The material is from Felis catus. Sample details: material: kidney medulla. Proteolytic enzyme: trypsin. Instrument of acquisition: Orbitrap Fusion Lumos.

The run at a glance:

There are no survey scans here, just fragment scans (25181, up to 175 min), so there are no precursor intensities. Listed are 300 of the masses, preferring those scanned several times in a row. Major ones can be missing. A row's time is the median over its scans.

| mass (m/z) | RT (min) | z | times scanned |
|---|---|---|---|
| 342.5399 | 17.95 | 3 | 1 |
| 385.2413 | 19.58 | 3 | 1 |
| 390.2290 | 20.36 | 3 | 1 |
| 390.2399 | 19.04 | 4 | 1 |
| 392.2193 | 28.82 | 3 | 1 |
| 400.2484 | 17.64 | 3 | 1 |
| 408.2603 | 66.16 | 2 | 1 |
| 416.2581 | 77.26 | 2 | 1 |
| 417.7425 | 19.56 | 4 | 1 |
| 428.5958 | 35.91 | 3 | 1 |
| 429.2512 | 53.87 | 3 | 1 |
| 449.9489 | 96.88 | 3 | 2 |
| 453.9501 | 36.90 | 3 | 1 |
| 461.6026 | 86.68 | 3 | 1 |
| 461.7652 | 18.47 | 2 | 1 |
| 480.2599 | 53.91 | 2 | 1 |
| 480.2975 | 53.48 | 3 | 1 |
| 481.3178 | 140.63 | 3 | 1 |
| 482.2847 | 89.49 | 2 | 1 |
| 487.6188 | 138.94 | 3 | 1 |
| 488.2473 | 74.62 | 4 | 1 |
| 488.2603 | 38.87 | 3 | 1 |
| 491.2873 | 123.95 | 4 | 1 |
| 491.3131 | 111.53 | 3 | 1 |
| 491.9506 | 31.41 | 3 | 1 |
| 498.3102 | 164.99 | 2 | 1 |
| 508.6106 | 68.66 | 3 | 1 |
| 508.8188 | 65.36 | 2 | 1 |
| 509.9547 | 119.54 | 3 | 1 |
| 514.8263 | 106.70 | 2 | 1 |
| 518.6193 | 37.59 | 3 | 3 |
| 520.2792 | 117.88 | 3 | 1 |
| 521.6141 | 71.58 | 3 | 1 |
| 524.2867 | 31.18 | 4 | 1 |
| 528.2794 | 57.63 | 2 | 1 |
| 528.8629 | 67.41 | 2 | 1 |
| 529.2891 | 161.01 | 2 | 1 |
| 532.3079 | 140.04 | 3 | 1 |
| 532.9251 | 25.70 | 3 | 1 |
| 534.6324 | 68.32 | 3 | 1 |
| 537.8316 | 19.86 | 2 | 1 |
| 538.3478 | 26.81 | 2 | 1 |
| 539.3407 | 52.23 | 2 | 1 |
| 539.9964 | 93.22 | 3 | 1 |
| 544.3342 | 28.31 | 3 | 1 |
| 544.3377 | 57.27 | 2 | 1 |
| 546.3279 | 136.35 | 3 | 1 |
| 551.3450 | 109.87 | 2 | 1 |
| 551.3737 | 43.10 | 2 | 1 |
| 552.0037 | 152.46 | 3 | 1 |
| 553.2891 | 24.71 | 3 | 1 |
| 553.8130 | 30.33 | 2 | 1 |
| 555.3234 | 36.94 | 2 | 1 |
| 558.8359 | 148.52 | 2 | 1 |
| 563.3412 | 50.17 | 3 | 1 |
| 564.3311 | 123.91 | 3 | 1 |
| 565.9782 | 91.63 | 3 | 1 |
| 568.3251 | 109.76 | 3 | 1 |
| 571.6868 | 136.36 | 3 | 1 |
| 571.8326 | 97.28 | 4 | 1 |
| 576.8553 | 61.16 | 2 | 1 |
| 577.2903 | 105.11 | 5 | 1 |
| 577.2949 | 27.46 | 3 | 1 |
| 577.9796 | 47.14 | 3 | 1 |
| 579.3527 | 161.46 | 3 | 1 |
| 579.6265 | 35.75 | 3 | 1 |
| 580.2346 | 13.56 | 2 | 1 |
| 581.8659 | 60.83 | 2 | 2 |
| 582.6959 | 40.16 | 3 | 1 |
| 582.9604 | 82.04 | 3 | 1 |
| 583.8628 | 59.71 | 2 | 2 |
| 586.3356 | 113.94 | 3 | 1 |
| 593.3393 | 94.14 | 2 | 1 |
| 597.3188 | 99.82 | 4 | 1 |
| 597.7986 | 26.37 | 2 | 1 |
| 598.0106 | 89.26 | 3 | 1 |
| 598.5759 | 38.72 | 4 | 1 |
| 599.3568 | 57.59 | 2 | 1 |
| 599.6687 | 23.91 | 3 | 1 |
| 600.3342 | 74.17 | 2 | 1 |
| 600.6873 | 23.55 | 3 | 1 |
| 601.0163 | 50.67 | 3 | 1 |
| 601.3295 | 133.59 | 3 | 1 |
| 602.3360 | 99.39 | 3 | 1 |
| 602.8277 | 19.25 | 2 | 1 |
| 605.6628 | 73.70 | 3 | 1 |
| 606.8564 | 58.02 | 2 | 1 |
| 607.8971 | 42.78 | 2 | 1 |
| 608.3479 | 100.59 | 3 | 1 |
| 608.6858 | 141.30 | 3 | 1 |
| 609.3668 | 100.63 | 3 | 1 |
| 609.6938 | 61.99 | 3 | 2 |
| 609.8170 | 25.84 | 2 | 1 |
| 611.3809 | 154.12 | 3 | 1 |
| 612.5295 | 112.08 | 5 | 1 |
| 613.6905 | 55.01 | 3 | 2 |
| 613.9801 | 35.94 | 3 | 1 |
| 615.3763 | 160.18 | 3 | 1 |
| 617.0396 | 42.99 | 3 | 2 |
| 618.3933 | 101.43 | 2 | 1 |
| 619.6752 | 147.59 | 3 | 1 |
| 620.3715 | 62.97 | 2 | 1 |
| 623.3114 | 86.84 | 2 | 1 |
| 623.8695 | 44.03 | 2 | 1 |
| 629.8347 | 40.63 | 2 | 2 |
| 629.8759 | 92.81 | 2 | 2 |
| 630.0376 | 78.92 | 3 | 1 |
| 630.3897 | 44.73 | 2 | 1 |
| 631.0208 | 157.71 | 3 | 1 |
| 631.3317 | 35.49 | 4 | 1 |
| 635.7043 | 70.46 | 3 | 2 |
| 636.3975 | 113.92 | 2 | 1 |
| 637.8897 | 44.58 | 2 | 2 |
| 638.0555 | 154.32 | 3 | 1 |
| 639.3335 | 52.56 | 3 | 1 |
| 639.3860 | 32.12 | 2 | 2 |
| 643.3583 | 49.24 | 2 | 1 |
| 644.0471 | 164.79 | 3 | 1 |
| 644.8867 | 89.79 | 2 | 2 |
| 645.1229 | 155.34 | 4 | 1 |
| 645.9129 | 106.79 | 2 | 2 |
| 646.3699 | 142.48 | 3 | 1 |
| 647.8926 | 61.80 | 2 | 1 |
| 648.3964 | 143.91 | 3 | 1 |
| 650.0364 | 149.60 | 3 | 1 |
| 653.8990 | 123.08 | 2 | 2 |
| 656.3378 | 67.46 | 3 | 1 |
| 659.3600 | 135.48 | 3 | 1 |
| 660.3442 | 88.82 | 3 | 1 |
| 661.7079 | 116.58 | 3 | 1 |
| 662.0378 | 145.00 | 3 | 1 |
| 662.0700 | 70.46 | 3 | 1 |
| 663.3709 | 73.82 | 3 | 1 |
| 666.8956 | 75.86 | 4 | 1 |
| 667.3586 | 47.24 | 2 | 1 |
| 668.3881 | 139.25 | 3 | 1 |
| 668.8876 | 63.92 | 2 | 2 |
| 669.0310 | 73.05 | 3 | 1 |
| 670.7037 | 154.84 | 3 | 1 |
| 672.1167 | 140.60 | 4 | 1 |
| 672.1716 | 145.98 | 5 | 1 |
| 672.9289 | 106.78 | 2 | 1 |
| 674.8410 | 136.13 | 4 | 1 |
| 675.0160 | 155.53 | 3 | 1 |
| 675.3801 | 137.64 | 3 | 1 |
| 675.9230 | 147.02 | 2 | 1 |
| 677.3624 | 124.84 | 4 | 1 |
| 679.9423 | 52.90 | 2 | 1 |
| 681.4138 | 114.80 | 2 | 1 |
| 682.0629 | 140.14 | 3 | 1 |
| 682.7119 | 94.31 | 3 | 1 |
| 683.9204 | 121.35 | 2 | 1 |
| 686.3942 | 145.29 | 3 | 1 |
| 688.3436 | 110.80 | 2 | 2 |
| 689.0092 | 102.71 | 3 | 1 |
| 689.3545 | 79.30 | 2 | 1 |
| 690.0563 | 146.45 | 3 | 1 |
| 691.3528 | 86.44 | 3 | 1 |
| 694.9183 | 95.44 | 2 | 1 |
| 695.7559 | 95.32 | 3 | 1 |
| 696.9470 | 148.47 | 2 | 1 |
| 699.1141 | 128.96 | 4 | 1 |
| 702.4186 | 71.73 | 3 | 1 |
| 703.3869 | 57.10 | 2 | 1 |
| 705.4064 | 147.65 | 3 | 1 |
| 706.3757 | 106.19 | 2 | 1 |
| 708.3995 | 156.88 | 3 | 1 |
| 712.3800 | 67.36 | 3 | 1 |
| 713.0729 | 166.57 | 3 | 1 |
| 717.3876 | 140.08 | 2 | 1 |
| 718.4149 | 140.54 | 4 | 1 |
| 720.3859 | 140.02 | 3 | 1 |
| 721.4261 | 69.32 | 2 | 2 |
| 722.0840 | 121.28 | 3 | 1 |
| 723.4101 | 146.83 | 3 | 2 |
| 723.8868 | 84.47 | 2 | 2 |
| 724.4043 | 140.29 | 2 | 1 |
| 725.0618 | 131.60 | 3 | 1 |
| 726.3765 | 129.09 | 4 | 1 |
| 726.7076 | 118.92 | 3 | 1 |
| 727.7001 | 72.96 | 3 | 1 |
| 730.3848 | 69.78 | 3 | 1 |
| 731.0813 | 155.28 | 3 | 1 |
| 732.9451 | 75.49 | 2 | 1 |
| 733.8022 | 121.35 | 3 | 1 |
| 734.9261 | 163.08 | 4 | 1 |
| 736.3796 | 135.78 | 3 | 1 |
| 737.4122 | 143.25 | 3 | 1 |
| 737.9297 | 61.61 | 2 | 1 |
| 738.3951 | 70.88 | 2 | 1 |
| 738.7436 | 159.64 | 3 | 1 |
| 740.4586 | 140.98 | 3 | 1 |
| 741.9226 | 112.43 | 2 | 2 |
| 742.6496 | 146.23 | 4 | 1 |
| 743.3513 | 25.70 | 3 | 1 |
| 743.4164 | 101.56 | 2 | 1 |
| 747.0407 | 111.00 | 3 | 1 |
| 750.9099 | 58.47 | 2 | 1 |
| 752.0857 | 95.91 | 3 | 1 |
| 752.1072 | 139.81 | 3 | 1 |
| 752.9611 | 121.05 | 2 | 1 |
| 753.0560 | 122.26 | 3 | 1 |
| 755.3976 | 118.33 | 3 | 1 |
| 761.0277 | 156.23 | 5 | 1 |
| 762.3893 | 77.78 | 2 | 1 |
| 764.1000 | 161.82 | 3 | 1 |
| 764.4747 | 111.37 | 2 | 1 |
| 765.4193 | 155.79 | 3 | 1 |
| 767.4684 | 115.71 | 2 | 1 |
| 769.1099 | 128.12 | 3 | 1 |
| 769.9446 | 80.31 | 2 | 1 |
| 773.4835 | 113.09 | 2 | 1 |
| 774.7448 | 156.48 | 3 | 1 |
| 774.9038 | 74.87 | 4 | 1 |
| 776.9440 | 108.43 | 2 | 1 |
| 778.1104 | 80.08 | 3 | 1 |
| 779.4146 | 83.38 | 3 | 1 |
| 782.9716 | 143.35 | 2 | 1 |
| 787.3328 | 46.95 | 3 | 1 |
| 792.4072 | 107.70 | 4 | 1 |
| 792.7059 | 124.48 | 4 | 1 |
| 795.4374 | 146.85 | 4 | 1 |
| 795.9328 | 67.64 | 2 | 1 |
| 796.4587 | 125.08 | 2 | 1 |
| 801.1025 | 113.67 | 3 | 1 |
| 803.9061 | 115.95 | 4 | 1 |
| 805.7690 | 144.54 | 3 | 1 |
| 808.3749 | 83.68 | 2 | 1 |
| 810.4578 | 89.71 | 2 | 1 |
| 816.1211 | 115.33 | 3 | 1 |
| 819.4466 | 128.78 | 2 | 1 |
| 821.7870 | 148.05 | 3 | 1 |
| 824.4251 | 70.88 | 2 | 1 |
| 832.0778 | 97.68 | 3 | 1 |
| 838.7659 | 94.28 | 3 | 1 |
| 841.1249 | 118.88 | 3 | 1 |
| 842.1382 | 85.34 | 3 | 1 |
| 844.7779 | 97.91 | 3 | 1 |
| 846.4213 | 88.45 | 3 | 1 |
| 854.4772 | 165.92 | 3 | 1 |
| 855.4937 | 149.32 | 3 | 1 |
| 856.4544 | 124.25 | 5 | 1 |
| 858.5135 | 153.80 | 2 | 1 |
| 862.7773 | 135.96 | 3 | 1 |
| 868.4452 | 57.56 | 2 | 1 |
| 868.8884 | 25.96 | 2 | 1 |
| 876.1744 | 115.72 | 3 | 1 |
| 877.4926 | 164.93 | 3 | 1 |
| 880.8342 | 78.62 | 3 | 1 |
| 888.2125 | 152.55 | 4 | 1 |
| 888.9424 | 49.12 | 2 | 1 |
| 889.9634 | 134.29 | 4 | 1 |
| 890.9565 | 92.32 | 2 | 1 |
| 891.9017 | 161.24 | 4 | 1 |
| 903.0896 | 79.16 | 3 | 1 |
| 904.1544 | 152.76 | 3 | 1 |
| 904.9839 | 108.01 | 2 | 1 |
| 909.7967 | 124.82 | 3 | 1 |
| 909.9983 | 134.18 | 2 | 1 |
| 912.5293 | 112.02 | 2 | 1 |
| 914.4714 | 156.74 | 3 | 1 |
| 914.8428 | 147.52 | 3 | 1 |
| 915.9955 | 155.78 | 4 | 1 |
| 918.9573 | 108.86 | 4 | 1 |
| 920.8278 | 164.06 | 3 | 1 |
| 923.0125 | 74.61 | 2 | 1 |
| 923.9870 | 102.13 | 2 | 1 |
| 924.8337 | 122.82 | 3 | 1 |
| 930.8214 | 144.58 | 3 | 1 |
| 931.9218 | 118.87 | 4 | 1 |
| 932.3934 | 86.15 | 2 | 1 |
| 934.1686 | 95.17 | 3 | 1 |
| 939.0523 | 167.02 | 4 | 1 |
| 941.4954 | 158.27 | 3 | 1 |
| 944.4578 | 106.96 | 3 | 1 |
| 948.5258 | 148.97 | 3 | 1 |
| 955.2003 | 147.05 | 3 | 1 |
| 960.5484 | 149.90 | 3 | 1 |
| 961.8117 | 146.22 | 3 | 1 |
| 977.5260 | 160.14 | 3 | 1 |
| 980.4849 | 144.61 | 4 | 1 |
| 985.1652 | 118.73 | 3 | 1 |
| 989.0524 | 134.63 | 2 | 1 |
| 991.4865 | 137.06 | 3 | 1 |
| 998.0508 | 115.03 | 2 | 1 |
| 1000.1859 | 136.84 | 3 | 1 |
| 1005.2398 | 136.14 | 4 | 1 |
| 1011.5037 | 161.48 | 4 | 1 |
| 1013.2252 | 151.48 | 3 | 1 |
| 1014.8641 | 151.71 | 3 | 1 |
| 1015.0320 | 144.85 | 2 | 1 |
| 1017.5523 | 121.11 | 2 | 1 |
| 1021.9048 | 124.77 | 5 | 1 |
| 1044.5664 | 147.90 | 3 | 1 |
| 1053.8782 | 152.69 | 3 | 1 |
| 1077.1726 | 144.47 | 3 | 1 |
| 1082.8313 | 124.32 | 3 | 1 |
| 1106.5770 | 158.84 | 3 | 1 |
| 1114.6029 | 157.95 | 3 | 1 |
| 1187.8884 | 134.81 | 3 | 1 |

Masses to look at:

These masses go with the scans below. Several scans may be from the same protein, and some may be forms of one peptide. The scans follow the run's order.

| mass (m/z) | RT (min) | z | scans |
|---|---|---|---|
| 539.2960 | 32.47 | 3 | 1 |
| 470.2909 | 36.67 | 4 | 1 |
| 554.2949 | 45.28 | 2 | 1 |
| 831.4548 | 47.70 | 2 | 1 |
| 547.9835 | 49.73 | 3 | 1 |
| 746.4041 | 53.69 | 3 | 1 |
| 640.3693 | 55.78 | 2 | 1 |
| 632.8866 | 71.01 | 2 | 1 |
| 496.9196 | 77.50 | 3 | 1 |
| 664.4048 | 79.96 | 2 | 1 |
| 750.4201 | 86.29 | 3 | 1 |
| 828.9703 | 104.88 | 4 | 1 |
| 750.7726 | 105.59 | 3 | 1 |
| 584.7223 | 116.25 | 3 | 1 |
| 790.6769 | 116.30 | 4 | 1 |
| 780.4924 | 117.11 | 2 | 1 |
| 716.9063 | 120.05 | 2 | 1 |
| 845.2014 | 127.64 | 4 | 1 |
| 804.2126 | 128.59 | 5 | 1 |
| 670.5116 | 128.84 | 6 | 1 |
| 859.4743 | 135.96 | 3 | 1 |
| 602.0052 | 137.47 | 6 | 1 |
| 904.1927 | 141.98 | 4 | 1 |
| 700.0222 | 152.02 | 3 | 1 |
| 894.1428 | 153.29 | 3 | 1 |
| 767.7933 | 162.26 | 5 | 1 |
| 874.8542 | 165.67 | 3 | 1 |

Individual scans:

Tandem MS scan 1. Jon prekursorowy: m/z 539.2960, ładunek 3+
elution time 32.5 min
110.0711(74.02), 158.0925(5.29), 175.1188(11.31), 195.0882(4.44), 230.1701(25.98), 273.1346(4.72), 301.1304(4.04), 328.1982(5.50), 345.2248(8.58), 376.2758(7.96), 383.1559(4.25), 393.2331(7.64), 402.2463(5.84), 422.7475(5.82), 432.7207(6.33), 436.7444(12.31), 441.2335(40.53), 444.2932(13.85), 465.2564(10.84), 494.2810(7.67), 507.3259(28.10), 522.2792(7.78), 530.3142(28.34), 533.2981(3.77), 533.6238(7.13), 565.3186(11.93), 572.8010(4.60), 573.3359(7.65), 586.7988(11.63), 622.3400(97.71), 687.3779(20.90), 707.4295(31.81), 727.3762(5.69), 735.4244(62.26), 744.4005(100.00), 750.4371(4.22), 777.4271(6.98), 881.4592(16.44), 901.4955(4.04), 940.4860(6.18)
Identified fragments: 110.0711 (Imm-H); 158.0925 (y1-NH3); 175.1188 (y1); 195.0882 (HG internal); 230.1701 (intact tag); 328.1982 (y3-NH3); 345.2248 (y3); 393.2331 (b1); 432.7207 (y8-NH3(2+)); 436.7444 (b6(2+)); 441.2335 (y8(2+)); 444.2932 (y4); 465.2564 (b7(2+)); 494.2810 (b2); 522.2792 (b8(2+)); 533.2981 (prec-H2O(3+)); 533.6238 (prec-NH3(3+)); 565.3186 (b3); 573.3359 (y5); 586.7988 (b9(2+)); 622.3400 (b4); 687.3779 (y6); 707.4295 (a5); 727.3762 (y7-NH3); 735.4244 (b5); 744.4005 (y7); 881.4592 (y8)
Suggested sequence: (+229.16)-YTAGIHGNEVLGR, near certain

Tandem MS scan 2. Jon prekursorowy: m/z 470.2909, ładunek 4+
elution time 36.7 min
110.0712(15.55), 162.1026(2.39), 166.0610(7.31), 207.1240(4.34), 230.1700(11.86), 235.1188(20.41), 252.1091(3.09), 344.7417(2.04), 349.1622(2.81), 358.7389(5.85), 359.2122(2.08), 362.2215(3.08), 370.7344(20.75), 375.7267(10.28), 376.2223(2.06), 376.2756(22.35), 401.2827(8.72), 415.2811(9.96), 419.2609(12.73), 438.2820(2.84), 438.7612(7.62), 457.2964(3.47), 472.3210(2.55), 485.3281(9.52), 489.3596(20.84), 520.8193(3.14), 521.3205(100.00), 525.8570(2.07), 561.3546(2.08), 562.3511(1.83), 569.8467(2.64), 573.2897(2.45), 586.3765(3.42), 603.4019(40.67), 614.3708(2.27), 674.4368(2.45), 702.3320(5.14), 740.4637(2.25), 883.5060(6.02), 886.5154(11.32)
Identified fragments: 110.0712 (Imm-H); 207.1240 (PH-CO internal); 230.1700 (intact tag); 235.1188 (PH internal); 252.1091 (HN internal); 349.1622 (PHN internal); 358.7389 (b2(2+)); 359.2122 (b1); 362.2215 (y4-NH3(2+)); 370.7344 (y4(2+)); 376.2756 (y1); 415.2811 (b3(2+)); 419.2609 (y5(2+)); 489.3596 (y2); 521.3205 (b5(2+)); 569.8467 (b6(2+)); 586.3765 (y3-NH3); 603.4019 (y3); 740.4637 (y4)
Suggested sequence: (+229.16)-EK(+229.16)IPDPHNLK(+229.16), near certain

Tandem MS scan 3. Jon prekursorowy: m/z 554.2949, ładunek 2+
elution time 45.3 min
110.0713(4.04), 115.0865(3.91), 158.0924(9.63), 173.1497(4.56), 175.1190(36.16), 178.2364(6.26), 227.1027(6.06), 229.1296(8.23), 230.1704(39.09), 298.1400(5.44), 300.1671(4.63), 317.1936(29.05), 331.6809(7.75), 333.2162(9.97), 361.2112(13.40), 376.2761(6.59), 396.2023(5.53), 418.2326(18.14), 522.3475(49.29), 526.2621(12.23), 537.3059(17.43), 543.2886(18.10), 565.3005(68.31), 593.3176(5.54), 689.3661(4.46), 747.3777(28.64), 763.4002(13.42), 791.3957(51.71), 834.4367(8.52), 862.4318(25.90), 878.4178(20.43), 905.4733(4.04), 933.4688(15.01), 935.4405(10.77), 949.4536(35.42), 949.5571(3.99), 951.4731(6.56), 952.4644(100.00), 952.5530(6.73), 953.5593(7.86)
Identified fragments: 158.0924 (y1-NH3); 175.1190 (y1); 227.1027 (PE internal); 229.1296 (y2-NH3); 230.1704 (intact tag); 298.1400 (PEA internal); 300.1671 (y3-NH3); 317.1936 (y3); 333.2162 (a1); 361.2112 (b1); 418.2326 (b2); 526.2621 (y5-NH3); 537.3059 (a3); 543.2886 (y5); 565.3005 (b3); 747.3777 (y7); 763.4002 (a5); 791.3957 (b5); 834.4367 (a6); 862.4318 (b6); 905.4733 (a7); 933.4688 (b7)
Suggested sequence: (+229.16)-MGFPEAAR, near certain

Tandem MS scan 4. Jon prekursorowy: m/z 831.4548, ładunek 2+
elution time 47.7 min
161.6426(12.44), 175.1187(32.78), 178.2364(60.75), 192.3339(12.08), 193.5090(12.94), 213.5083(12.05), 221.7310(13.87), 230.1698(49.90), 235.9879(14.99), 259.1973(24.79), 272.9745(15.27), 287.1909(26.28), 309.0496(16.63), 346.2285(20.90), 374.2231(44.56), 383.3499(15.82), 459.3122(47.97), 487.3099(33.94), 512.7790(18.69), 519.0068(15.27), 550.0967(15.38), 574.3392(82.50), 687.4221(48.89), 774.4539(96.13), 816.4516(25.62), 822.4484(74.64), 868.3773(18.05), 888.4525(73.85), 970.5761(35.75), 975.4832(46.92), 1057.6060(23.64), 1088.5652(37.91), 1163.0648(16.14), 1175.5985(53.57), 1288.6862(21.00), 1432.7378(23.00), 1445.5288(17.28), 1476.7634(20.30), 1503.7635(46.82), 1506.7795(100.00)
Identified fragments: 175.1187 (y1); 230.1698 (intact tag); 259.1973 (a1); 287.1909 (b1); 346.2285 (a2); 374.2231 (b2); 459.3122 (a3); 487.3099 (b3); 574.3392 (b4); 687.4221 (b5); 774.4539 (b6); 822.4484 (prec-H2O(2+)); 888.4525 (y8); 970.5761 (b8); 975.4832 (y9); 1057.6060 (b9); 1088.5652 (y10); 1175.5985 (y11); 1288.6862 (y12)
Suggested sequence: (+229.16)-GSLSLSPVSNTSQR, near certain

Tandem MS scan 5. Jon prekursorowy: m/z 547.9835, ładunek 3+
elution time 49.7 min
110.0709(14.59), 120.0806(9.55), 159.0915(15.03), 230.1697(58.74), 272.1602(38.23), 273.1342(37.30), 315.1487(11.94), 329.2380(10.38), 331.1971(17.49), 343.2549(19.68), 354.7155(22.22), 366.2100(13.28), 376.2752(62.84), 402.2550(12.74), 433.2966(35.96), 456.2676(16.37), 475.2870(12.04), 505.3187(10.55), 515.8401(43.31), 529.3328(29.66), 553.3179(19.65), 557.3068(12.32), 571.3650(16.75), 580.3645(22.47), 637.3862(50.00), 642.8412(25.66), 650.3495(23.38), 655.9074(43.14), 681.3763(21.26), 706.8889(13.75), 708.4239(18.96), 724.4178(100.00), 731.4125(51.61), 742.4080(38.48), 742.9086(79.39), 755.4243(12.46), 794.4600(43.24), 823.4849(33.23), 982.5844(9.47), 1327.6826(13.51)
Identified fragments: 159.0915 (Imm-W); 230.1697 (intact tag); 343.2549 (b1); 366.2100 (y4(2+)); 376.2752 (y1); 456.2676 (b5(2+)); 505.3187 (y2); 529.3328 (b2); 557.3068 (y7(2+)); 650.3495 (y8(2+)); 731.4125 (y4); 755.4243 (b4)
Suggested sequence: (+229.16)-LWPERPEEK(+229.16), near certain

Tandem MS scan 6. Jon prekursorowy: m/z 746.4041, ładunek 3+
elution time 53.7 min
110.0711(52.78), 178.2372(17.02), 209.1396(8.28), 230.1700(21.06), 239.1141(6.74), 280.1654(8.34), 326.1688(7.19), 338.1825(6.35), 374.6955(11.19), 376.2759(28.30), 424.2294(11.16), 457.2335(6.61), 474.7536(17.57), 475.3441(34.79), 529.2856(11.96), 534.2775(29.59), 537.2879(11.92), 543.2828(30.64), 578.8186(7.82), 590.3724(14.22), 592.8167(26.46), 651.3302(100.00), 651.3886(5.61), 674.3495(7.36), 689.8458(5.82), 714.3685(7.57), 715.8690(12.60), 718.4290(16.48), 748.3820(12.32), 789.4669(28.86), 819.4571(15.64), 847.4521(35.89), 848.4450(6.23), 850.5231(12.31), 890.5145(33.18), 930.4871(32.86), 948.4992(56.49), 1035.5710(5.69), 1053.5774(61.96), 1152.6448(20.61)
Identified fragments: 110.0711 (Imm-H); 230.1700 (intact tag); 239.1141 (TH internal); 338.1825 (VTH internal); 376.2759 (y1); 475.3441 (y2); 534.2775 (b8-H2O(2+)); 537.2879 (b3); 543.2828 (b8(2+)); 590.3724 (y3); 592.8167 (b9(2+)); 651.3302 (b4); 674.3495 (b10(2+)); 715.8690 (b11-H2O(2+)); 718.4290 (y4); 748.3820 (b5); 789.4669 (y5); 819.4571 (a6); 847.4521 (b6); 890.5145 (y6); 930.4871 (b7-H2O); 948.4992 (b7); 1035.5710 (y7-H2O); 1053.5774 (y7); 1152.6448 (y8)
Suggested sequence: (+229.16)-GSYNPVTHVYTAQDVK(+229.16), near certain

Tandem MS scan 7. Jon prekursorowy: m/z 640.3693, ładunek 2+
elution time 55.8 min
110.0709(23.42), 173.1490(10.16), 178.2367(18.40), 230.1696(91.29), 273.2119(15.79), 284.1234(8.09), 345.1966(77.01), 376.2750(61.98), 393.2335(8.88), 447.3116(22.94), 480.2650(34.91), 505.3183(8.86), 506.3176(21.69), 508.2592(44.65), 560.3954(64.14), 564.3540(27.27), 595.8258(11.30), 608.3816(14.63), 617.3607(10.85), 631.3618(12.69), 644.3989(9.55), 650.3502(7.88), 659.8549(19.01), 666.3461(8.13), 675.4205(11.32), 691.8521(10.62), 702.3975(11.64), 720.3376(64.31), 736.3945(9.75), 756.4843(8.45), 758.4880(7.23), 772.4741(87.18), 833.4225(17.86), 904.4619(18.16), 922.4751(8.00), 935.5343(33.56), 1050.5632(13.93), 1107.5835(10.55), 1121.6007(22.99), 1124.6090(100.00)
Identified fragments: 230.1696 (intact tag); 345.1966 (b1); 376.2750 (y1); 447.3116 (y2); 480.2650 (a2); 508.2592 (b2); 560.3954 (y3); 631.3618 (prec-H2O(2+)); 675.4205 (y4); 720.3376 (b4); 772.4741 (y5); 833.4225 (b5); 904.4619 (b6); 935.5343 (y6)
Suggested sequence: (+229.16)-DYPDLAK(+229.16), near certain

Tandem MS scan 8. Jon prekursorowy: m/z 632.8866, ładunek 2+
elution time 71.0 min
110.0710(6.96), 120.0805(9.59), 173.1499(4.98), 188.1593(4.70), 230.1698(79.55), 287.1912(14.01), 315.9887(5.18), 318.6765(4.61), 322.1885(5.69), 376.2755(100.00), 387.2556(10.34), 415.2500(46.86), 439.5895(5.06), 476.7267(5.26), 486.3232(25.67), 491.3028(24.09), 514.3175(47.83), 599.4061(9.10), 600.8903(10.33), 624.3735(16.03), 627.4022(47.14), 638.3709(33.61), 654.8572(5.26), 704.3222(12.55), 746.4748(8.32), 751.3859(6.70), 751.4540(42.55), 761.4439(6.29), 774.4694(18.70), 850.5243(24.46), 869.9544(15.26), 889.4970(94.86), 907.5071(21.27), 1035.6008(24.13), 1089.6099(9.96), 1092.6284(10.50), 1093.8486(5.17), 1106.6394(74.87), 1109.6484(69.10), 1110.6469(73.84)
Identified fragments: 120.0805 (Imm-F); 230.1698 (intact tag); 287.1912 (b1); 376.2755 (y1); 387.2556 (a2); 415.2500 (b2); 486.3232 (a3); 491.3028 (y2); 514.3175 (b3); 599.4061 (a4); 624.3735 (prec-NH3(2+)); 627.4022 (b4); 638.3709 (y3); 746.4748 (a5); 751.4540 (y4); 774.4694 (b5); 850.5243 (y5); 889.4970 (b6)
Suggested sequence: (+229.16)-GQVLFDK(+229.16), near certain

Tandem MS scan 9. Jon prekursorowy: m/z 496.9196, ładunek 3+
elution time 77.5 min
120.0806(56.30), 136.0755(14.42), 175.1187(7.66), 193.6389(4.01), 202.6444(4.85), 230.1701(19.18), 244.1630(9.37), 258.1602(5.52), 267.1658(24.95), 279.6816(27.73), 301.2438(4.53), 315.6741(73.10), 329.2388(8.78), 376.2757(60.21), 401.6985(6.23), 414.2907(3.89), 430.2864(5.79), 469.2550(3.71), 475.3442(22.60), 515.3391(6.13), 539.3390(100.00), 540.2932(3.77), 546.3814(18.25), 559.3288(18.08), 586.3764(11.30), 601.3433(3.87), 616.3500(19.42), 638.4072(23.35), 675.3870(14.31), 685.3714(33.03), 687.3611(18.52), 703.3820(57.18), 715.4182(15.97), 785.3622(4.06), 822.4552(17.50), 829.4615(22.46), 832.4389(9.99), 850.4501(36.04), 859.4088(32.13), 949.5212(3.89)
Identified fragments: 120.0806 (Imm-F); 175.1187 (y1); 193.6389 (b1(2+)); 230.1701 (intact tag); 258.1602 (b2(2+)); 315.6741 (b3(2+)); 401.6985 (b5(2+)); 469.2550 (y3); 540.2932 (y4); 687.3611 (b4); 785.3622 (b5-NH3); 859.4088 (y7)
Suggested sequence: (+229.16)-REN(+0.98)GDFAFFR, near certain

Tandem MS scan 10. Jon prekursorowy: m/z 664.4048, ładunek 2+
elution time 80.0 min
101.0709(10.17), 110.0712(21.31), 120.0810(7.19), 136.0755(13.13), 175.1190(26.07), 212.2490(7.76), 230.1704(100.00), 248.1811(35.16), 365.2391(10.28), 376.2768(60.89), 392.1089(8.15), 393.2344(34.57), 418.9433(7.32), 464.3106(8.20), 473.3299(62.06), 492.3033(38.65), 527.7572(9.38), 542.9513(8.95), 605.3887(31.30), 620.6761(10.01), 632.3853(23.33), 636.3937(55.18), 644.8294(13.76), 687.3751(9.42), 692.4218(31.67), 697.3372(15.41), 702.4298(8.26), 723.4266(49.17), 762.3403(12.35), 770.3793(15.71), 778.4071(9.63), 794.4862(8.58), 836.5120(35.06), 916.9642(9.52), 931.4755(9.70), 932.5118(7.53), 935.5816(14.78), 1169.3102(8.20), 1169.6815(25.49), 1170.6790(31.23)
Identified fragments: 136.0755 (Imm-Y); 230.1704 (intact tag); 365.2391 (a1); 376.2768 (y1); 393.2344 (b1); 464.3106 (a2); 492.3033 (b2); 605.3887 (b3); 636.3937 (y3); 692.4218 (b4); 723.4266 (y4); 836.5120 (y5); 935.5816 (y6)
Suggested sequence: (+229.16)-YVLSPYK(+229.16), near certain

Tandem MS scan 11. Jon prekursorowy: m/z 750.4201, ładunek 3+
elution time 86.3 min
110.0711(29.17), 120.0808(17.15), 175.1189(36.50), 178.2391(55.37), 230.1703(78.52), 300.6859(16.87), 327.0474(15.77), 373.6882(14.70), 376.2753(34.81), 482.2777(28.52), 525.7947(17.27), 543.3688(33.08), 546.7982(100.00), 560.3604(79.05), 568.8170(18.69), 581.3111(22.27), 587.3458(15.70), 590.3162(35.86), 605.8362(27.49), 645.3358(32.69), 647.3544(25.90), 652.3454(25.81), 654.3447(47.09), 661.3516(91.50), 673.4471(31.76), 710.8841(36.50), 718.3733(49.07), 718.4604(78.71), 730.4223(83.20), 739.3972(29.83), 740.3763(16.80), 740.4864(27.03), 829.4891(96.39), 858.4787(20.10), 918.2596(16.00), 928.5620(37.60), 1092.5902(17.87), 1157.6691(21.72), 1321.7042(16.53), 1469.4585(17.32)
Identified fragments: 175.1189 (y1); 230.1703 (intact tag); 300.6859 (b3(2+)); 546.7982 (b7(2+)); 652.3454 (b9-H2O(2+)); 661.3516 (b9(2+)); 710.8841 (b10(2+)); 730.4223 (y7); 829.4891 (y8); 928.5620 (y9); 1092.5902 (b7); 1157.6691 (y11); 1321.7042 (b9)
Suggested sequence: (+229.16)-VRDTYLDTQVVGQTGVIR, very likely

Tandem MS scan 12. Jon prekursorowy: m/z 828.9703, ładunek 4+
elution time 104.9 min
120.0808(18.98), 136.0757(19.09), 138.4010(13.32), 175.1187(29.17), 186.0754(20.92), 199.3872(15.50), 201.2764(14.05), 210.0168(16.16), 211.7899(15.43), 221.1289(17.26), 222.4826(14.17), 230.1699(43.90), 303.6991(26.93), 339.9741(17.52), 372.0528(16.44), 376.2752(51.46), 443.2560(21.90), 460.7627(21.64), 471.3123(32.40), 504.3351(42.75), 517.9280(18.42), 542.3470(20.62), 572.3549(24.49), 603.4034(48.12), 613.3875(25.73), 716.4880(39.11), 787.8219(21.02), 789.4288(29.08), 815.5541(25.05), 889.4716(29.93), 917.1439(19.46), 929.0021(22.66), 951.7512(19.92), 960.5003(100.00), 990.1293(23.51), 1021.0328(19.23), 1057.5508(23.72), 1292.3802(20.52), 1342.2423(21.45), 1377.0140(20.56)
Identified fragments: 230.1699 (intact tag); 376.2752 (y1); 471.3123 (b3); 504.3351 (y2); 542.3470 (b4); 603.4034 (y3); 613.3875 (b5); 716.4880 (y4); 815.5541 (y5); 960.5003 (b17(2+)); 1057.5508 (b11)
Suggested sequence: (+229.16)-AVAAASGGAGDAM(+15.99)ETGK(+229.16)PGPVQVVLVQK(+229.16) selected as M+1, very likely

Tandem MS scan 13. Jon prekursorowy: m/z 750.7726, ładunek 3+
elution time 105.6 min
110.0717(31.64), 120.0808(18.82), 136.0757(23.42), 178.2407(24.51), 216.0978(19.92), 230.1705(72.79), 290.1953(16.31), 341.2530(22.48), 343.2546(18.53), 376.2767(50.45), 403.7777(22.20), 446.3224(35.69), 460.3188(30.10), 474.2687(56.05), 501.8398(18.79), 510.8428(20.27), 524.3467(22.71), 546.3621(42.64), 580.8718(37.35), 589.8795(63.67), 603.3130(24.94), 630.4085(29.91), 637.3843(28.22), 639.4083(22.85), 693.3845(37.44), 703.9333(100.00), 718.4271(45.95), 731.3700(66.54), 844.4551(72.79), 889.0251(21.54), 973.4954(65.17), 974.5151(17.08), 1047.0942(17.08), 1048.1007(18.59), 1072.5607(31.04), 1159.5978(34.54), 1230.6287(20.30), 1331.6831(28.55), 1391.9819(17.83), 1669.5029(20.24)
Identified fragments: 230.1705 (intact tag); 290.1953 (b3-NH3(2+)); 343.2546 (b1); 403.7777 (b5(2+)); 460.3188 (b6(2+)); 474.2687 (y4); 501.8398 (b7-H2O(2+)); 510.8428 (b7(2+)); 546.3621 (b8(2+)); 580.8718 (b9-H2O(2+)); 589.8795 (b9(2+)); 603.3130 (y5); 630.4085 (b10-H2O(2+)); 639.4083 (b10(2+)); 703.9333 (b11(2+)); 731.3700 (y6); 844.4551 (y7); 889.0251 (b14(2+)); 973.4954 (y8); 1072.5607 (y9); 1159.5978 (y10); 1230.6287 (y11); 1331.6831 (y12)
Suggested sequence: (+229.16)-LRPIPITASVEIQEPTTR, near certain

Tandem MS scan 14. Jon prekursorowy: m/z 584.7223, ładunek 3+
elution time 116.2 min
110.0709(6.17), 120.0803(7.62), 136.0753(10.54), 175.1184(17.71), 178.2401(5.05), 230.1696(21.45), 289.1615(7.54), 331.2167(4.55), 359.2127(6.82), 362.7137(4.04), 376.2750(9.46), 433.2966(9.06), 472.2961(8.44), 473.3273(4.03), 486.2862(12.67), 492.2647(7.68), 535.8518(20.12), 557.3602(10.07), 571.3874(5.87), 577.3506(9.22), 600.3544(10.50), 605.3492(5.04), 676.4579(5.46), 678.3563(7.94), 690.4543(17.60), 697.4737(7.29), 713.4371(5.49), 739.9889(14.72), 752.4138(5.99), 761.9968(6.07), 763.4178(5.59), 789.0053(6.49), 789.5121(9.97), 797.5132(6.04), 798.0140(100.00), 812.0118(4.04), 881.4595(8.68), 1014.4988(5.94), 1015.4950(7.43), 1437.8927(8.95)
Identified fragments: 175.1184 (y1); 230.1696 (intact tag); 331.2167 (a1); 359.2127 (b1); 472.2961 (b2); 535.8518 (b5(2+)); 600.3544 (b3); 690.4543 (b8(2+)); 697.4737 (y10(2+)); 713.4371 (b4); 739.9889 (b9(2+))
Suggested sequence: (+229.16)-ELQLK(+229.16)VPLVVR, near certain

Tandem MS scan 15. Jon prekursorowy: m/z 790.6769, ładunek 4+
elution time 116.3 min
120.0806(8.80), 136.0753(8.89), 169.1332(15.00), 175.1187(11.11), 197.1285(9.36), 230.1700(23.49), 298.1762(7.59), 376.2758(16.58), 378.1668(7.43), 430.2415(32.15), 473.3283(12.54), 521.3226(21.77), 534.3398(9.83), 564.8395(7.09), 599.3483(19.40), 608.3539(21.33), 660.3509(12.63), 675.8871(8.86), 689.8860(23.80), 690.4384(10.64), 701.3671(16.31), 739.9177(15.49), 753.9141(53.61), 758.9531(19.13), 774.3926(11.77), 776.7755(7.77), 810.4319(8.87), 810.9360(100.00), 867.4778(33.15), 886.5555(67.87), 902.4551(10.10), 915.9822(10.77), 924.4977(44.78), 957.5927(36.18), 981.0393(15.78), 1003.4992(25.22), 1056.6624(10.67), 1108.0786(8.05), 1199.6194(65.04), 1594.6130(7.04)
Identified fragments: 136.0753 (Imm-Y); 169.1332 (PV-CO internal); 175.1187 (y1); 197.1285 (PV internal); 230.1700 (intact tag); 298.1762 (PVT internal); 430.2415 (y4); 521.3226 (b5(2+)); 564.8395 (b6(2+)); 599.3483 (b7-H2O(2+)); 608.3539 (b7(2+)); 660.3509 (y6); 689.8860 (b8(2+)); 753.9141 (b9(2+)); 774.3926 (y7); 810.9360 (b10(2+)); 867.4778 (b11(2+)); 902.4551 (y8); 915.9822 (b12-NH3(2+)); 924.4977 (b12(2+)); 981.0393 (b13(2+)); 1003.4992 (y9); 1199.6194 (y11)
Suggested sequence: (+229.16)-EK(+229.16)LPDSSYQNINIPVTQNMVPSAR, near certain

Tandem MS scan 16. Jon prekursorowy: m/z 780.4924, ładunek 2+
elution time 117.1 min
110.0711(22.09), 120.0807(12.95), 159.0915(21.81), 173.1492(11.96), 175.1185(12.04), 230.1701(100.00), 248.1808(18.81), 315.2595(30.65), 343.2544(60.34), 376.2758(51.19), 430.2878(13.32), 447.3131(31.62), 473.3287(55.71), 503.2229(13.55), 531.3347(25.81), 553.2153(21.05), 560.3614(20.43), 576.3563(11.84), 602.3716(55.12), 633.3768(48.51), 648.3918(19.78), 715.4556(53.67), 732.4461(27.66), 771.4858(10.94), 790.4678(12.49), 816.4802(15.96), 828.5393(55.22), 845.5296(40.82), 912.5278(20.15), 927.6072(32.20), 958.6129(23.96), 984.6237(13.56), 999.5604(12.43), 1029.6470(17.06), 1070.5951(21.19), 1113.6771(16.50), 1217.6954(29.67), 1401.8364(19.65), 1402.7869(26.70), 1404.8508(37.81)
Identified fragments: 230.1701 (intact tag); 315.2595 (a1); 343.2544 (b1); 376.2758 (y1); 430.2878 (b2); 447.3131 (y2); 531.3347 (b3); 576.3563 (y3); 602.3716 (b4); 633.3768 (y4); 715.4556 (b5); 732.4461 (y5); 771.4858 (prec-H2O(2+)); 828.5393 (b6); 845.5296 (y6); 927.6072 (b7); 958.6129 (y7); 984.6237 (b8); 1029.6470 (y8); 1113.6771 (b9)
Suggested sequence: (+229.16)-LSTAILVGEAK(+229.16), near certain

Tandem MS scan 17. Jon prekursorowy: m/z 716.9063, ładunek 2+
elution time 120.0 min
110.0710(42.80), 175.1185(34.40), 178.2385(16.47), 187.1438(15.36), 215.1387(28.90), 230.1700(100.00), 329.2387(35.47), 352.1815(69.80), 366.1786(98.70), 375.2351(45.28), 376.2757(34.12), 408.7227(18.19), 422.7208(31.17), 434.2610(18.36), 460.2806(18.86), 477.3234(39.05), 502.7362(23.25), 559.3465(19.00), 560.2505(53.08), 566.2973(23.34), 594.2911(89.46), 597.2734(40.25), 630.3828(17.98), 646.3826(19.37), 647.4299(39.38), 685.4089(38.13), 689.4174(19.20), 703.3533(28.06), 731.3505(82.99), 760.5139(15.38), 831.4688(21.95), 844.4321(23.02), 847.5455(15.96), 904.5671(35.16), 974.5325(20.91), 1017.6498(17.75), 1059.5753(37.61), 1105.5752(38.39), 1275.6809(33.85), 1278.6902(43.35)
Identified fragments: 175.1185 (y1); 230.1700 (intact tag); 329.2387 (b1); 375.2351 (y3); 460.2806 (b2); 559.3465 (b3); 630.3828 (b4)
Suggested sequence: (+229.16)-VMVAEALDISR, very likely

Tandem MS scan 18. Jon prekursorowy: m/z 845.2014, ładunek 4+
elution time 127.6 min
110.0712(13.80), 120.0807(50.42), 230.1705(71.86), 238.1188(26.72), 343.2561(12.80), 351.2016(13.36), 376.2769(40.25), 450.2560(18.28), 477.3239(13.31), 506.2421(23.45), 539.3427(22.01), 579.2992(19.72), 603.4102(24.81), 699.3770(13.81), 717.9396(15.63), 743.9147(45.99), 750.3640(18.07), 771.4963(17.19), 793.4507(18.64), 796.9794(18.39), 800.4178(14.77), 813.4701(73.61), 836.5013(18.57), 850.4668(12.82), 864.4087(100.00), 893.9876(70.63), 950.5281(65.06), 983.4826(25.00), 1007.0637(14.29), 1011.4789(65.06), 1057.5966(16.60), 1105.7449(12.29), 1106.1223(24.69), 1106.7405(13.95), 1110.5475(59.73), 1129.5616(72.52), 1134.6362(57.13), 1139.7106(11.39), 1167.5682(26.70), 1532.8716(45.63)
Identified fragments: 120.0807 (Imm-F); 230.1705 (intact tag); 376.2769 (y1); 450.2560 (b2); 539.3427 (y2); 579.2992 (b3); 699.3770 (y3); 743.9147 (y8(2+)); 750.3640 (b5); 793.4507 (y9(2+)); 800.4178 (y4); 850.4668 (y10(2+)); 864.4087 (b6); 893.9876 (y11(2+)); 950.5281 (y12(2+)); 983.4826 (a7); 1007.0637 (y13(2+)); 1011.4789 (b7); 1057.5966 (y14(2+)); 1106.1223 (y15(2+)); 1110.5475 (b8); 1129.5616 (y7); 1134.6362 (y16(2+)); 1167.5682 (b9)
Suggested sequence: (+229.16)-GYENGNFVGPTIISNVK(+229.16)PTMTC(+57.02)YK(+229.16), near certain

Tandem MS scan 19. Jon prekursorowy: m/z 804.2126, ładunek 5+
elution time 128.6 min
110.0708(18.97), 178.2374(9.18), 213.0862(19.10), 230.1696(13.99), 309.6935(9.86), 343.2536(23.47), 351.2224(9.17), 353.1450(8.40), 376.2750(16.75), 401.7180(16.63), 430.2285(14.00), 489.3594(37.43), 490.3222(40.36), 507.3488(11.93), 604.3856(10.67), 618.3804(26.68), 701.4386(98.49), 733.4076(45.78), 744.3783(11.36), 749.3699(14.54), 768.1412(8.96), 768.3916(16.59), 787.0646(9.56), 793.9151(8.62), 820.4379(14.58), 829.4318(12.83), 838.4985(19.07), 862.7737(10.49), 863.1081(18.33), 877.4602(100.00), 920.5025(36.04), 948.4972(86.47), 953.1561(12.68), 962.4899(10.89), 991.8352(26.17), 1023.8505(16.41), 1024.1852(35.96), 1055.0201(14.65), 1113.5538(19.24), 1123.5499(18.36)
Identified fragments: 110.0708 (Imm-H); 213.0862 (PD internal); 230.1696 (intact tag); 343.2536 (b1); 351.2224 (y4(2+)); 376.2750 (y1); 489.3594 (y2); 490.3222 (b2); 604.3856 (y3); 618.3804 (b3); 701.4386 (y4); 733.4076 (b4); 744.3783 (y10(2+)); 749.3699 (y17(3+)); 787.0646 (y18(3+)); 793.9151 (y11(2+)); 820.4379 (b5); 829.4318 (y12(2+)); 838.4985 (y5); 862.7737 (y20(3+)); 863.1081 (y20(3+) M+1); 877.4602 (b6); 920.5025 (a7); 948.4972 (b7); 953.1561 (y23(3+)); 962.4899 (y14(2+)); 1023.8505 (y25(3+)); 1024.1852 (y25(3+) M+1); 1055.0201 (y16(2+)); 1113.5538 (y7); 1123.5499 (y17(2+))
Suggested sequence: (+229.16)-LFQDSGAPDGTLNIIHGQHEAVNFIC(+57.02)DHPDIK(+229.16), near certain

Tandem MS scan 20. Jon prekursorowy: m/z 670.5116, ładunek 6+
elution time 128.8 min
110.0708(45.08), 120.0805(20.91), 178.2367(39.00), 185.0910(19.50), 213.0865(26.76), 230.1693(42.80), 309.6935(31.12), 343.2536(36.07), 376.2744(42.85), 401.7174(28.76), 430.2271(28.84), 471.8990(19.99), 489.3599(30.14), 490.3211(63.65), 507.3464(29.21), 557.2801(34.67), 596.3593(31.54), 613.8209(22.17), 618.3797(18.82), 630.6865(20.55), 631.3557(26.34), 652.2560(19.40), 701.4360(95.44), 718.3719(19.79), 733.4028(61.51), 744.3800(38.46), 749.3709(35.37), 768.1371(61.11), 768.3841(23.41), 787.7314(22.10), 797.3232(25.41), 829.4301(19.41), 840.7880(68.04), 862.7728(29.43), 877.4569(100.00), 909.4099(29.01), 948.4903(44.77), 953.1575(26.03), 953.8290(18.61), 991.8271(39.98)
Identified fragments: 110.0708 (Imm-H); 120.0805 (Imm-F); 185.0910 (PD-CO internal); 213.0865 (PD internal); 230.1693 (intact tag); 343.2536 (b1); 376.2744 (y1); 489.3599 (y2); 490.3211 (b2); 557.2801 (y7(2+)); 613.8209 (y8(2+)); 618.3797 (b3); 701.4360 (y4); 733.4028 (b4); 744.3800 (y10(2+)); 749.3709 (y17(3+)); 829.4301 (y12(2+)); 862.7728 (y20(3+)); 877.4569 (b6); 948.4903 (b7); 953.1575 (y23(3+))
Suggested sequence: (+229.16)-LFQDSGAPDGTLNIIHGQHEAVNFIC(+57.02)DHPDIK(+229.16) selected as M+1, near certain

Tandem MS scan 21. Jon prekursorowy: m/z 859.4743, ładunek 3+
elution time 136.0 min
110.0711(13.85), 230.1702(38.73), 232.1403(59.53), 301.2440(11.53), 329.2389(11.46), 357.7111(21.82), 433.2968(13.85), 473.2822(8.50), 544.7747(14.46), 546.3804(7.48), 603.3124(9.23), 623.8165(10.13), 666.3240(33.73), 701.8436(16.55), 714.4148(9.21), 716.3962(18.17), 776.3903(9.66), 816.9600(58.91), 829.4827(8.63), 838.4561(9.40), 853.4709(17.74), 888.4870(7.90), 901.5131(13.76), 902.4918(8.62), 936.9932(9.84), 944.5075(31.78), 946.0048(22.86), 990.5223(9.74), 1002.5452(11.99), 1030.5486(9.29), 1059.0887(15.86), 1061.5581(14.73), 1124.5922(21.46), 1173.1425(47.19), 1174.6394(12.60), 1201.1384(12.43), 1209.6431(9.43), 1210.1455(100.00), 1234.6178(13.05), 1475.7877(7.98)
Identified fragments: 230.1702 (intact tag); 232.1403 (y2); 301.2440 (a1); 329.2389 (b1); 603.3124 (b3); 716.3962 (b4); 816.9600 (y14(2+)); 829.4827 (b5); 838.4561 (b11(2+)); 853.4709 (prec-H2O(3+)); 901.5131 (y9); 902.4918 (b13(2+)); 936.9932 (b14-H2O(2+)); 944.5075 (b6); 946.0048 (b14(2+)); 1002.5452 (b15(2+)); 1030.5486 (y10); 1059.0887 (b16(2+)); 1124.5922 (y19(2+)); 1173.1425 (b18(2+))
Suggested sequence: (+229.16)-VC(+57.02)NLIDSGTK(+229.16)EGASILLDGR, near certain

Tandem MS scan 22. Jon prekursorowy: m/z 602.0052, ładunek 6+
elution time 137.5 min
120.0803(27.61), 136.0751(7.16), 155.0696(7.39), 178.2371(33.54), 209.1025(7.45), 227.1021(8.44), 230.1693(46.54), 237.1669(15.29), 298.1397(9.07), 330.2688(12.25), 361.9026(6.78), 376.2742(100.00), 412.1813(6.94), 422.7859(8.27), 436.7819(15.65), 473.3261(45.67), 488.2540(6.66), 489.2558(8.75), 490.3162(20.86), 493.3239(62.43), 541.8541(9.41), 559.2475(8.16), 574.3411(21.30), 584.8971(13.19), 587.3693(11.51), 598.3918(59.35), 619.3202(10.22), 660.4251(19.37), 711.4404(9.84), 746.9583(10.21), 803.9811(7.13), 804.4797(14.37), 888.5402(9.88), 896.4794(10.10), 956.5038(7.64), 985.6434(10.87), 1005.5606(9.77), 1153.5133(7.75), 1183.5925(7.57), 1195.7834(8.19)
Identified fragments: 120.0803 (Imm-F); 227.1021 (PE internal); 230.1693 (intact tag); 237.1669 (y2(2+)); 298.1397 (PEA internal); 376.2742 (y1); 412.1813 (PEAN internal); 436.7819 (b4(2+)); 473.3261 (y2); 493.3239 (b5(2+)); 541.8541 (b6(2+)); 559.2475 (PEANF internal); 587.3693 (y3); 598.3918 (b7(2+)); 711.4404 (b9(2+)); 746.9583 (b10(2+)); 803.9811 (b11(2+)); 804.4797 (b11(2+) M+1); 985.6434 (b5); 1195.7834 (b7)
Suggested sequence: (+229.16)-K(+229.16)GEVLPLPEANFPSFSLPDHSNALNPK(+229.16) selected as M+1, very likely

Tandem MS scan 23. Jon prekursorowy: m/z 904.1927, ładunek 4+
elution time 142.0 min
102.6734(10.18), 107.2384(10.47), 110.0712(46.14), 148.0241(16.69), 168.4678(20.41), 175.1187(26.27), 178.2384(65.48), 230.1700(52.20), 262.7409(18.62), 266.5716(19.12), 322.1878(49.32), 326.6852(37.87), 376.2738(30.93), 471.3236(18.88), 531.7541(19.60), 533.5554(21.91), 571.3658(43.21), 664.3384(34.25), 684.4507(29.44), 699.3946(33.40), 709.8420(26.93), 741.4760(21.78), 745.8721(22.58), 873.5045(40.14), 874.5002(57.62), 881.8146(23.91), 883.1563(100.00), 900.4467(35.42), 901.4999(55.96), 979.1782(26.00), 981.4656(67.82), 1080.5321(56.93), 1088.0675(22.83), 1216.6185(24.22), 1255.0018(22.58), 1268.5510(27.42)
Identified fragments: 110.0712 (Imm-H); 175.1187 (y1); 230.1700 (intact tag); 322.1878 (y2); 571.3658 (b3); 664.3384 (y5); 684.4507 (b4); 741.4760 (b5); 873.5045 (a6); 900.4467 (b14(2+)); 901.4999 (b6); 981.4656 (y8); 1080.5321 (y9); 1216.6185 (b9)
Suggested sequence: (+229.16)-LEVLGC(+57.02)PMSPVHSYYTQNEVVTTDNLDFR, very likely

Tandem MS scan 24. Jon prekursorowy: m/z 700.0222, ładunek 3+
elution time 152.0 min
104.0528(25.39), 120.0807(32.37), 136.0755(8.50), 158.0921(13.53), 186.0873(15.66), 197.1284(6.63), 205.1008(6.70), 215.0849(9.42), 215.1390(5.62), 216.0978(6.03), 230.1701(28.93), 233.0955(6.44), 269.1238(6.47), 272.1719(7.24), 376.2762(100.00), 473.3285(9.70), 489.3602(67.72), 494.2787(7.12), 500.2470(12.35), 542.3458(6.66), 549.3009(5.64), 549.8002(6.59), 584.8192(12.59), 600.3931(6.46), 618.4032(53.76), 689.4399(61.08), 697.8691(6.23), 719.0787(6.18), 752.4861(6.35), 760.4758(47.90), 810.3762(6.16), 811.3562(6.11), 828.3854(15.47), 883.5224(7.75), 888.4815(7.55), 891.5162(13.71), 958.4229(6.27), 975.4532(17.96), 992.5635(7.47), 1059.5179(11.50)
Identified fragments: 104.0528 (Imm-M); 120.0807 (Imm-F); 158.0921 (a2); 186.0873 (b2); 205.1008 (MT-CO internal); 215.0849 (MT-H2O internal); 216.0978 (TN internal); 230.1701 (intact tag); 233.0955 (MT internal); 269.1238 (b3-H2O); 376.2762 (y1); 489.3602 (y2); 500.2470 (b5); 600.3931 (y3-H2O); 618.4032 (y3); 689.4399 (y4); 760.4758 (y5); 810.3762 (b8-H2O); 811.3562 (b8-NH3); 828.3854 (b8); 891.5162 (y6); 958.4229 (b9-NH3); 975.4532 (b9); 992.5635 (y7)
Suggested sequence: NATNVEQAFMTMAAEIK(+229.16), near certain

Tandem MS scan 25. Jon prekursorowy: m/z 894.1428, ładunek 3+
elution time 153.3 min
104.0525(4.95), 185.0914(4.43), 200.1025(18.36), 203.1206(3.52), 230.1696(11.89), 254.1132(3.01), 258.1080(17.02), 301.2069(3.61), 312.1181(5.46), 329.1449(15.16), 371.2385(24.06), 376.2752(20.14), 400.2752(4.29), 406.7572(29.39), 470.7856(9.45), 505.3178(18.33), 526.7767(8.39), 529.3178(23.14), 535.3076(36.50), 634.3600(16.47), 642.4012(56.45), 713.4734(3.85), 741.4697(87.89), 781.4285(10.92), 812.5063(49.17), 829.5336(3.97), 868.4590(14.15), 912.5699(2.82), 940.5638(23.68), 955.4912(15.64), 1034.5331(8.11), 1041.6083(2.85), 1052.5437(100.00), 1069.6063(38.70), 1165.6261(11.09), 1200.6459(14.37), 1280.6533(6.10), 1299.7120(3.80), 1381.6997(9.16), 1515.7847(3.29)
Identified fragments: 104.0525 (Imm-M); 185.0914 (PS internal); 200.1025 (AQ internal); 230.1696 (intact tag); 258.1080 (QE internal); 301.2069 (b1); 329.1449 (AQE internal); 376.2752 (y1); 400.2752 (b2); 505.3178 (y2); 526.7767 (y7(2+)); 529.3178 (b3); 634.3600 (y3); 642.4012 (b4); 713.4734 (a5); 741.4697 (b5); 781.4285 (y4); 812.5063 (b6); 868.4590 (y5); 912.5699 (a7); 940.5638 (b7); 955.4912 (y6); 1034.5331 (y7-H2O); 1041.6083 (a8); 1052.5437 (y7); 1069.6063 (b8); 1165.6261 (y8); 1200.6459 (b9); 1280.6533 (y9); 1299.7120 (b10); 1381.6997 (y10); 1515.7847 (b12)
Suggested sequence: (+229.16)-AVEIVAQEMVTDLPSSFEEK(+229.16), near certain

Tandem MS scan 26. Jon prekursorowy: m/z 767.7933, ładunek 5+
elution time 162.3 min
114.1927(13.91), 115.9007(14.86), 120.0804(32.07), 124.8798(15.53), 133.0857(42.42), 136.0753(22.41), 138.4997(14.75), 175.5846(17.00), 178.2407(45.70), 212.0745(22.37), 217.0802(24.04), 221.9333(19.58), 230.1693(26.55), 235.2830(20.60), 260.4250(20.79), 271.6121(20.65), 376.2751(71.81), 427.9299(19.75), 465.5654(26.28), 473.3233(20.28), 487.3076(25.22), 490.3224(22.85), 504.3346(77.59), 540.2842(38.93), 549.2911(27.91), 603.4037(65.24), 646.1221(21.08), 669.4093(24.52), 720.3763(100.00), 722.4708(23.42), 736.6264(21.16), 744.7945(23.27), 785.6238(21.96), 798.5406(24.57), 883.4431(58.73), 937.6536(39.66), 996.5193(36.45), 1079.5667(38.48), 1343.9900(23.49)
Identified fragments: 120.0804 (Imm-F); 136.0753 (Imm-Y); 217.0802 (DT internal); 230.1693 (intact tag); 376.2751 (y1); 487.3076 (y2-NH3); 504.3346 (y2); 603.4037 (y3); 720.3763 (b4); 883.4431 (b5); 996.5193 (b6); 1079.5667 (b7-H2O)
Suggested sequence: (+229.16)-EVFDYLTVLQC(+57.02)C(+57.02)PTSDGAAAAVLASDTFVQK(+229.16), toss-up

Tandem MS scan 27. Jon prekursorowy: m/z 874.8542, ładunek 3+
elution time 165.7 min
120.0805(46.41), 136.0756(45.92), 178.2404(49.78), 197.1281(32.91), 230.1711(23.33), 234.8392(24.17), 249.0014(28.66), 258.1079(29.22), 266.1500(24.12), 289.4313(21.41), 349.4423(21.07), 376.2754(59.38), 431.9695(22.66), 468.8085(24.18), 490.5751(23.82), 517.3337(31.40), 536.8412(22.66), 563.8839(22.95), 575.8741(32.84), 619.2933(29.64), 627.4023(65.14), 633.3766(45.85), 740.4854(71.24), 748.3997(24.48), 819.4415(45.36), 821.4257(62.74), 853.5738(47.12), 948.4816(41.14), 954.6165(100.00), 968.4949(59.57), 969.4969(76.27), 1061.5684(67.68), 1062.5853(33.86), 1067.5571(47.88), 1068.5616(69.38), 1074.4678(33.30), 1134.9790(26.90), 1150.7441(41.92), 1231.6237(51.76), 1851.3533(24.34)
Identified fragments: 230.1711 (intact tag); 376.2754 (y1); 627.4023 (b4); 633.3766 (y3); 740.4854 (b5); 748.3997 (y4); 819.4415 (y5); 853.5738 (b6); 948.4816 (y6); 954.6165 (b7); 1061.5684 (y7); 1150.7441 (b9)
Suggested sequence: (+229.16)-GLQVLLTPVLANILEADQEK(+229.16), near certain

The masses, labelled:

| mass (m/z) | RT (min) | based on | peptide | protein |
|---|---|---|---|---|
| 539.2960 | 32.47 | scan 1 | (+229.16)-YTAGIHGNEVLGR | AEBP1 |
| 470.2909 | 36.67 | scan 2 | (+229.16)-EK(+229.16)IPDPHNLK(+229.16) | FAHD1 |
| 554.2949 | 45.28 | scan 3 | (+229.16)-MGFPEAAR | SCP2 |
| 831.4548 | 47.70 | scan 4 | (+229.16)-GSLSLSPVSNTSQR | SCP2 |
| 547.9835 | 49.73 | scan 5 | (+229.16)-LWPERPEEK(+229.16) | AEBP1 |
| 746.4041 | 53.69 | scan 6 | (+229.16)-GSYNPVTHVYTAQDVK(+229.16) | HEXA |
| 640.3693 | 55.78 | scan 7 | (+229.16)-DYPDLAK(+229.16) | SCP2 |
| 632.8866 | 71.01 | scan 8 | (+229.16)-GQVLFDK(+229.16) | EPB41L2 |
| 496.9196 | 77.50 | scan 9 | (+229.16)-REN(+0.98)GDFAFFR | HRG |
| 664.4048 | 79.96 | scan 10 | (+229.16)-YVLSPYK(+229.16) | Complement C5 (A0ABI7X0N2) |
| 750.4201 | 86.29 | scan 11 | (+229.16)-VRDTYLDTQVVGQTGVIR | SUPT5H |
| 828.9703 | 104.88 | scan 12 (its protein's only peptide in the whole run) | (+229.16)-AVAAASGGAGDAM(+15.99)ETGK(+229.16)PGPVQVVLVQK(+229.16) selected as M+1 | ATL3 (rests on one peptide) |
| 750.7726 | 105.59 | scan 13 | (+229.16)-LRPIPITASVEIQEPTTR | ITGA6 |
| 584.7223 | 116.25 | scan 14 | (+229.16)-ELQLK(+229.16)VPLVVR | SUCLG2 |
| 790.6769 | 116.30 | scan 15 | (+229.16)-EK(+229.16)LPDSSYQNINIPVTQNMVPSAR | Complement C5 (A0ABI7X0N2) |
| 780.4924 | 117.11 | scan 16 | (+229.16)-LSTAILVGEAK(+229.16) | ALDH6A1 |
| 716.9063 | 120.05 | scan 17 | (+229.16)-VMVAEALDISR | SUCLG2 |
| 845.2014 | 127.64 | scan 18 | (+229.16)-GYENGNFVGPTIISNVK(+229.16)PTMTC(+57.02)YK(+229.16) | ALDH6A1 |
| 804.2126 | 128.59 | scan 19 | (+229.16)-LFQDSGAPDGTLNIIHGQHEAVNFIC(+57.02)DHPDIK(+229.16) | ALDH6A1 |
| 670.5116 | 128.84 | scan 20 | (+229.16)-LFQDSGAPDGTLNIIHGQHEAVNFIC(+57.02)DHPDIK(+229.16) selected as M+1 | ALDH6A1 |
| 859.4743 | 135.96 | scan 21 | (+229.16)-VC(+57.02)NLIDSGTK(+229.16)EGASILLDGR | ALDH6A1 |
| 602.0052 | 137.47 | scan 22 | (+229.16)-K(+229.16)GEVLPLPEANFPSFSLPDHSNALNPK(+229.16) selected as M+1 | HRG |
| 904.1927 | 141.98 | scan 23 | (+229.16)-LEVLGC(+57.02)PMSPVHSYYTQNEVVTTDNLDFR | AEBP1 |
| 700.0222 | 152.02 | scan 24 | NATNVEQAFMTMAAEIK(+229.16) | a variant or close relative of RAB1A |
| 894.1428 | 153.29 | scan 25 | (+229.16)-AVEIVAQEMVTDLPSSFEEK(+229.16) | SCP2 |
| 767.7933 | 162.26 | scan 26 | (+229.16)-EVFDYLTVLQC(+57.02)C(+57.02)PTSDGAAAAVLASDTFVQK(+229.16) (uncertain) | SCP2, if the peptide is right |
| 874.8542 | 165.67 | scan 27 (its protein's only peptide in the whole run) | (+229.16)-GLQVLLTPVLANILEADQEK(+229.16) | TBK1 (rests on one peptide) |

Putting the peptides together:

- Scans 1, 5 and 23: 3 peptides of AE binding protein 1 (AEBP1, A0ABI7XDB0). These scans cover residues 265-273, 538-566 and 623-635 of its 1152 residues.
- Scans 3, 4, 7 and 25: 4 peptides of Sterol carrier protein 2 (SCP2, A0ABI7ZBT2). These scans cover residues 48-54, 141-154, 269-288 and 423-430 of its 562 residues. Scan 26 may belong here too.
- Scans 9 and 22: 2 peptides of Histidine-rich glycoprotein (HRG, A0ABI7ZG80). These scans cover residues 183-192 and 501-527 of its 571 residues.
- Scans 10 and 15: 2 peptides of Complement C5 (C5, A0ABI7X0N2). These scans cover residues 347-353 and 516-539 of its 1680 residues.
- Scans 14 and 17: 2 peptides of Succinate--CoA ligase [GDP-forming] subunit beta, mitochondrial (SUCLG2, A0ABI7W7C0). These scans cover residues 140-150 and 404-414 of its 454 residues.
- Scans 16, 18, 19, 20 and 21: 4 peptides of methylmalonate-semialdehyde dehydrogenase (CoA acylating) (ALDH6A1, A0ABI8AAA9). These scans cover residues 259-290, 355-365, 402-421 and 427-450 of its 570 residues.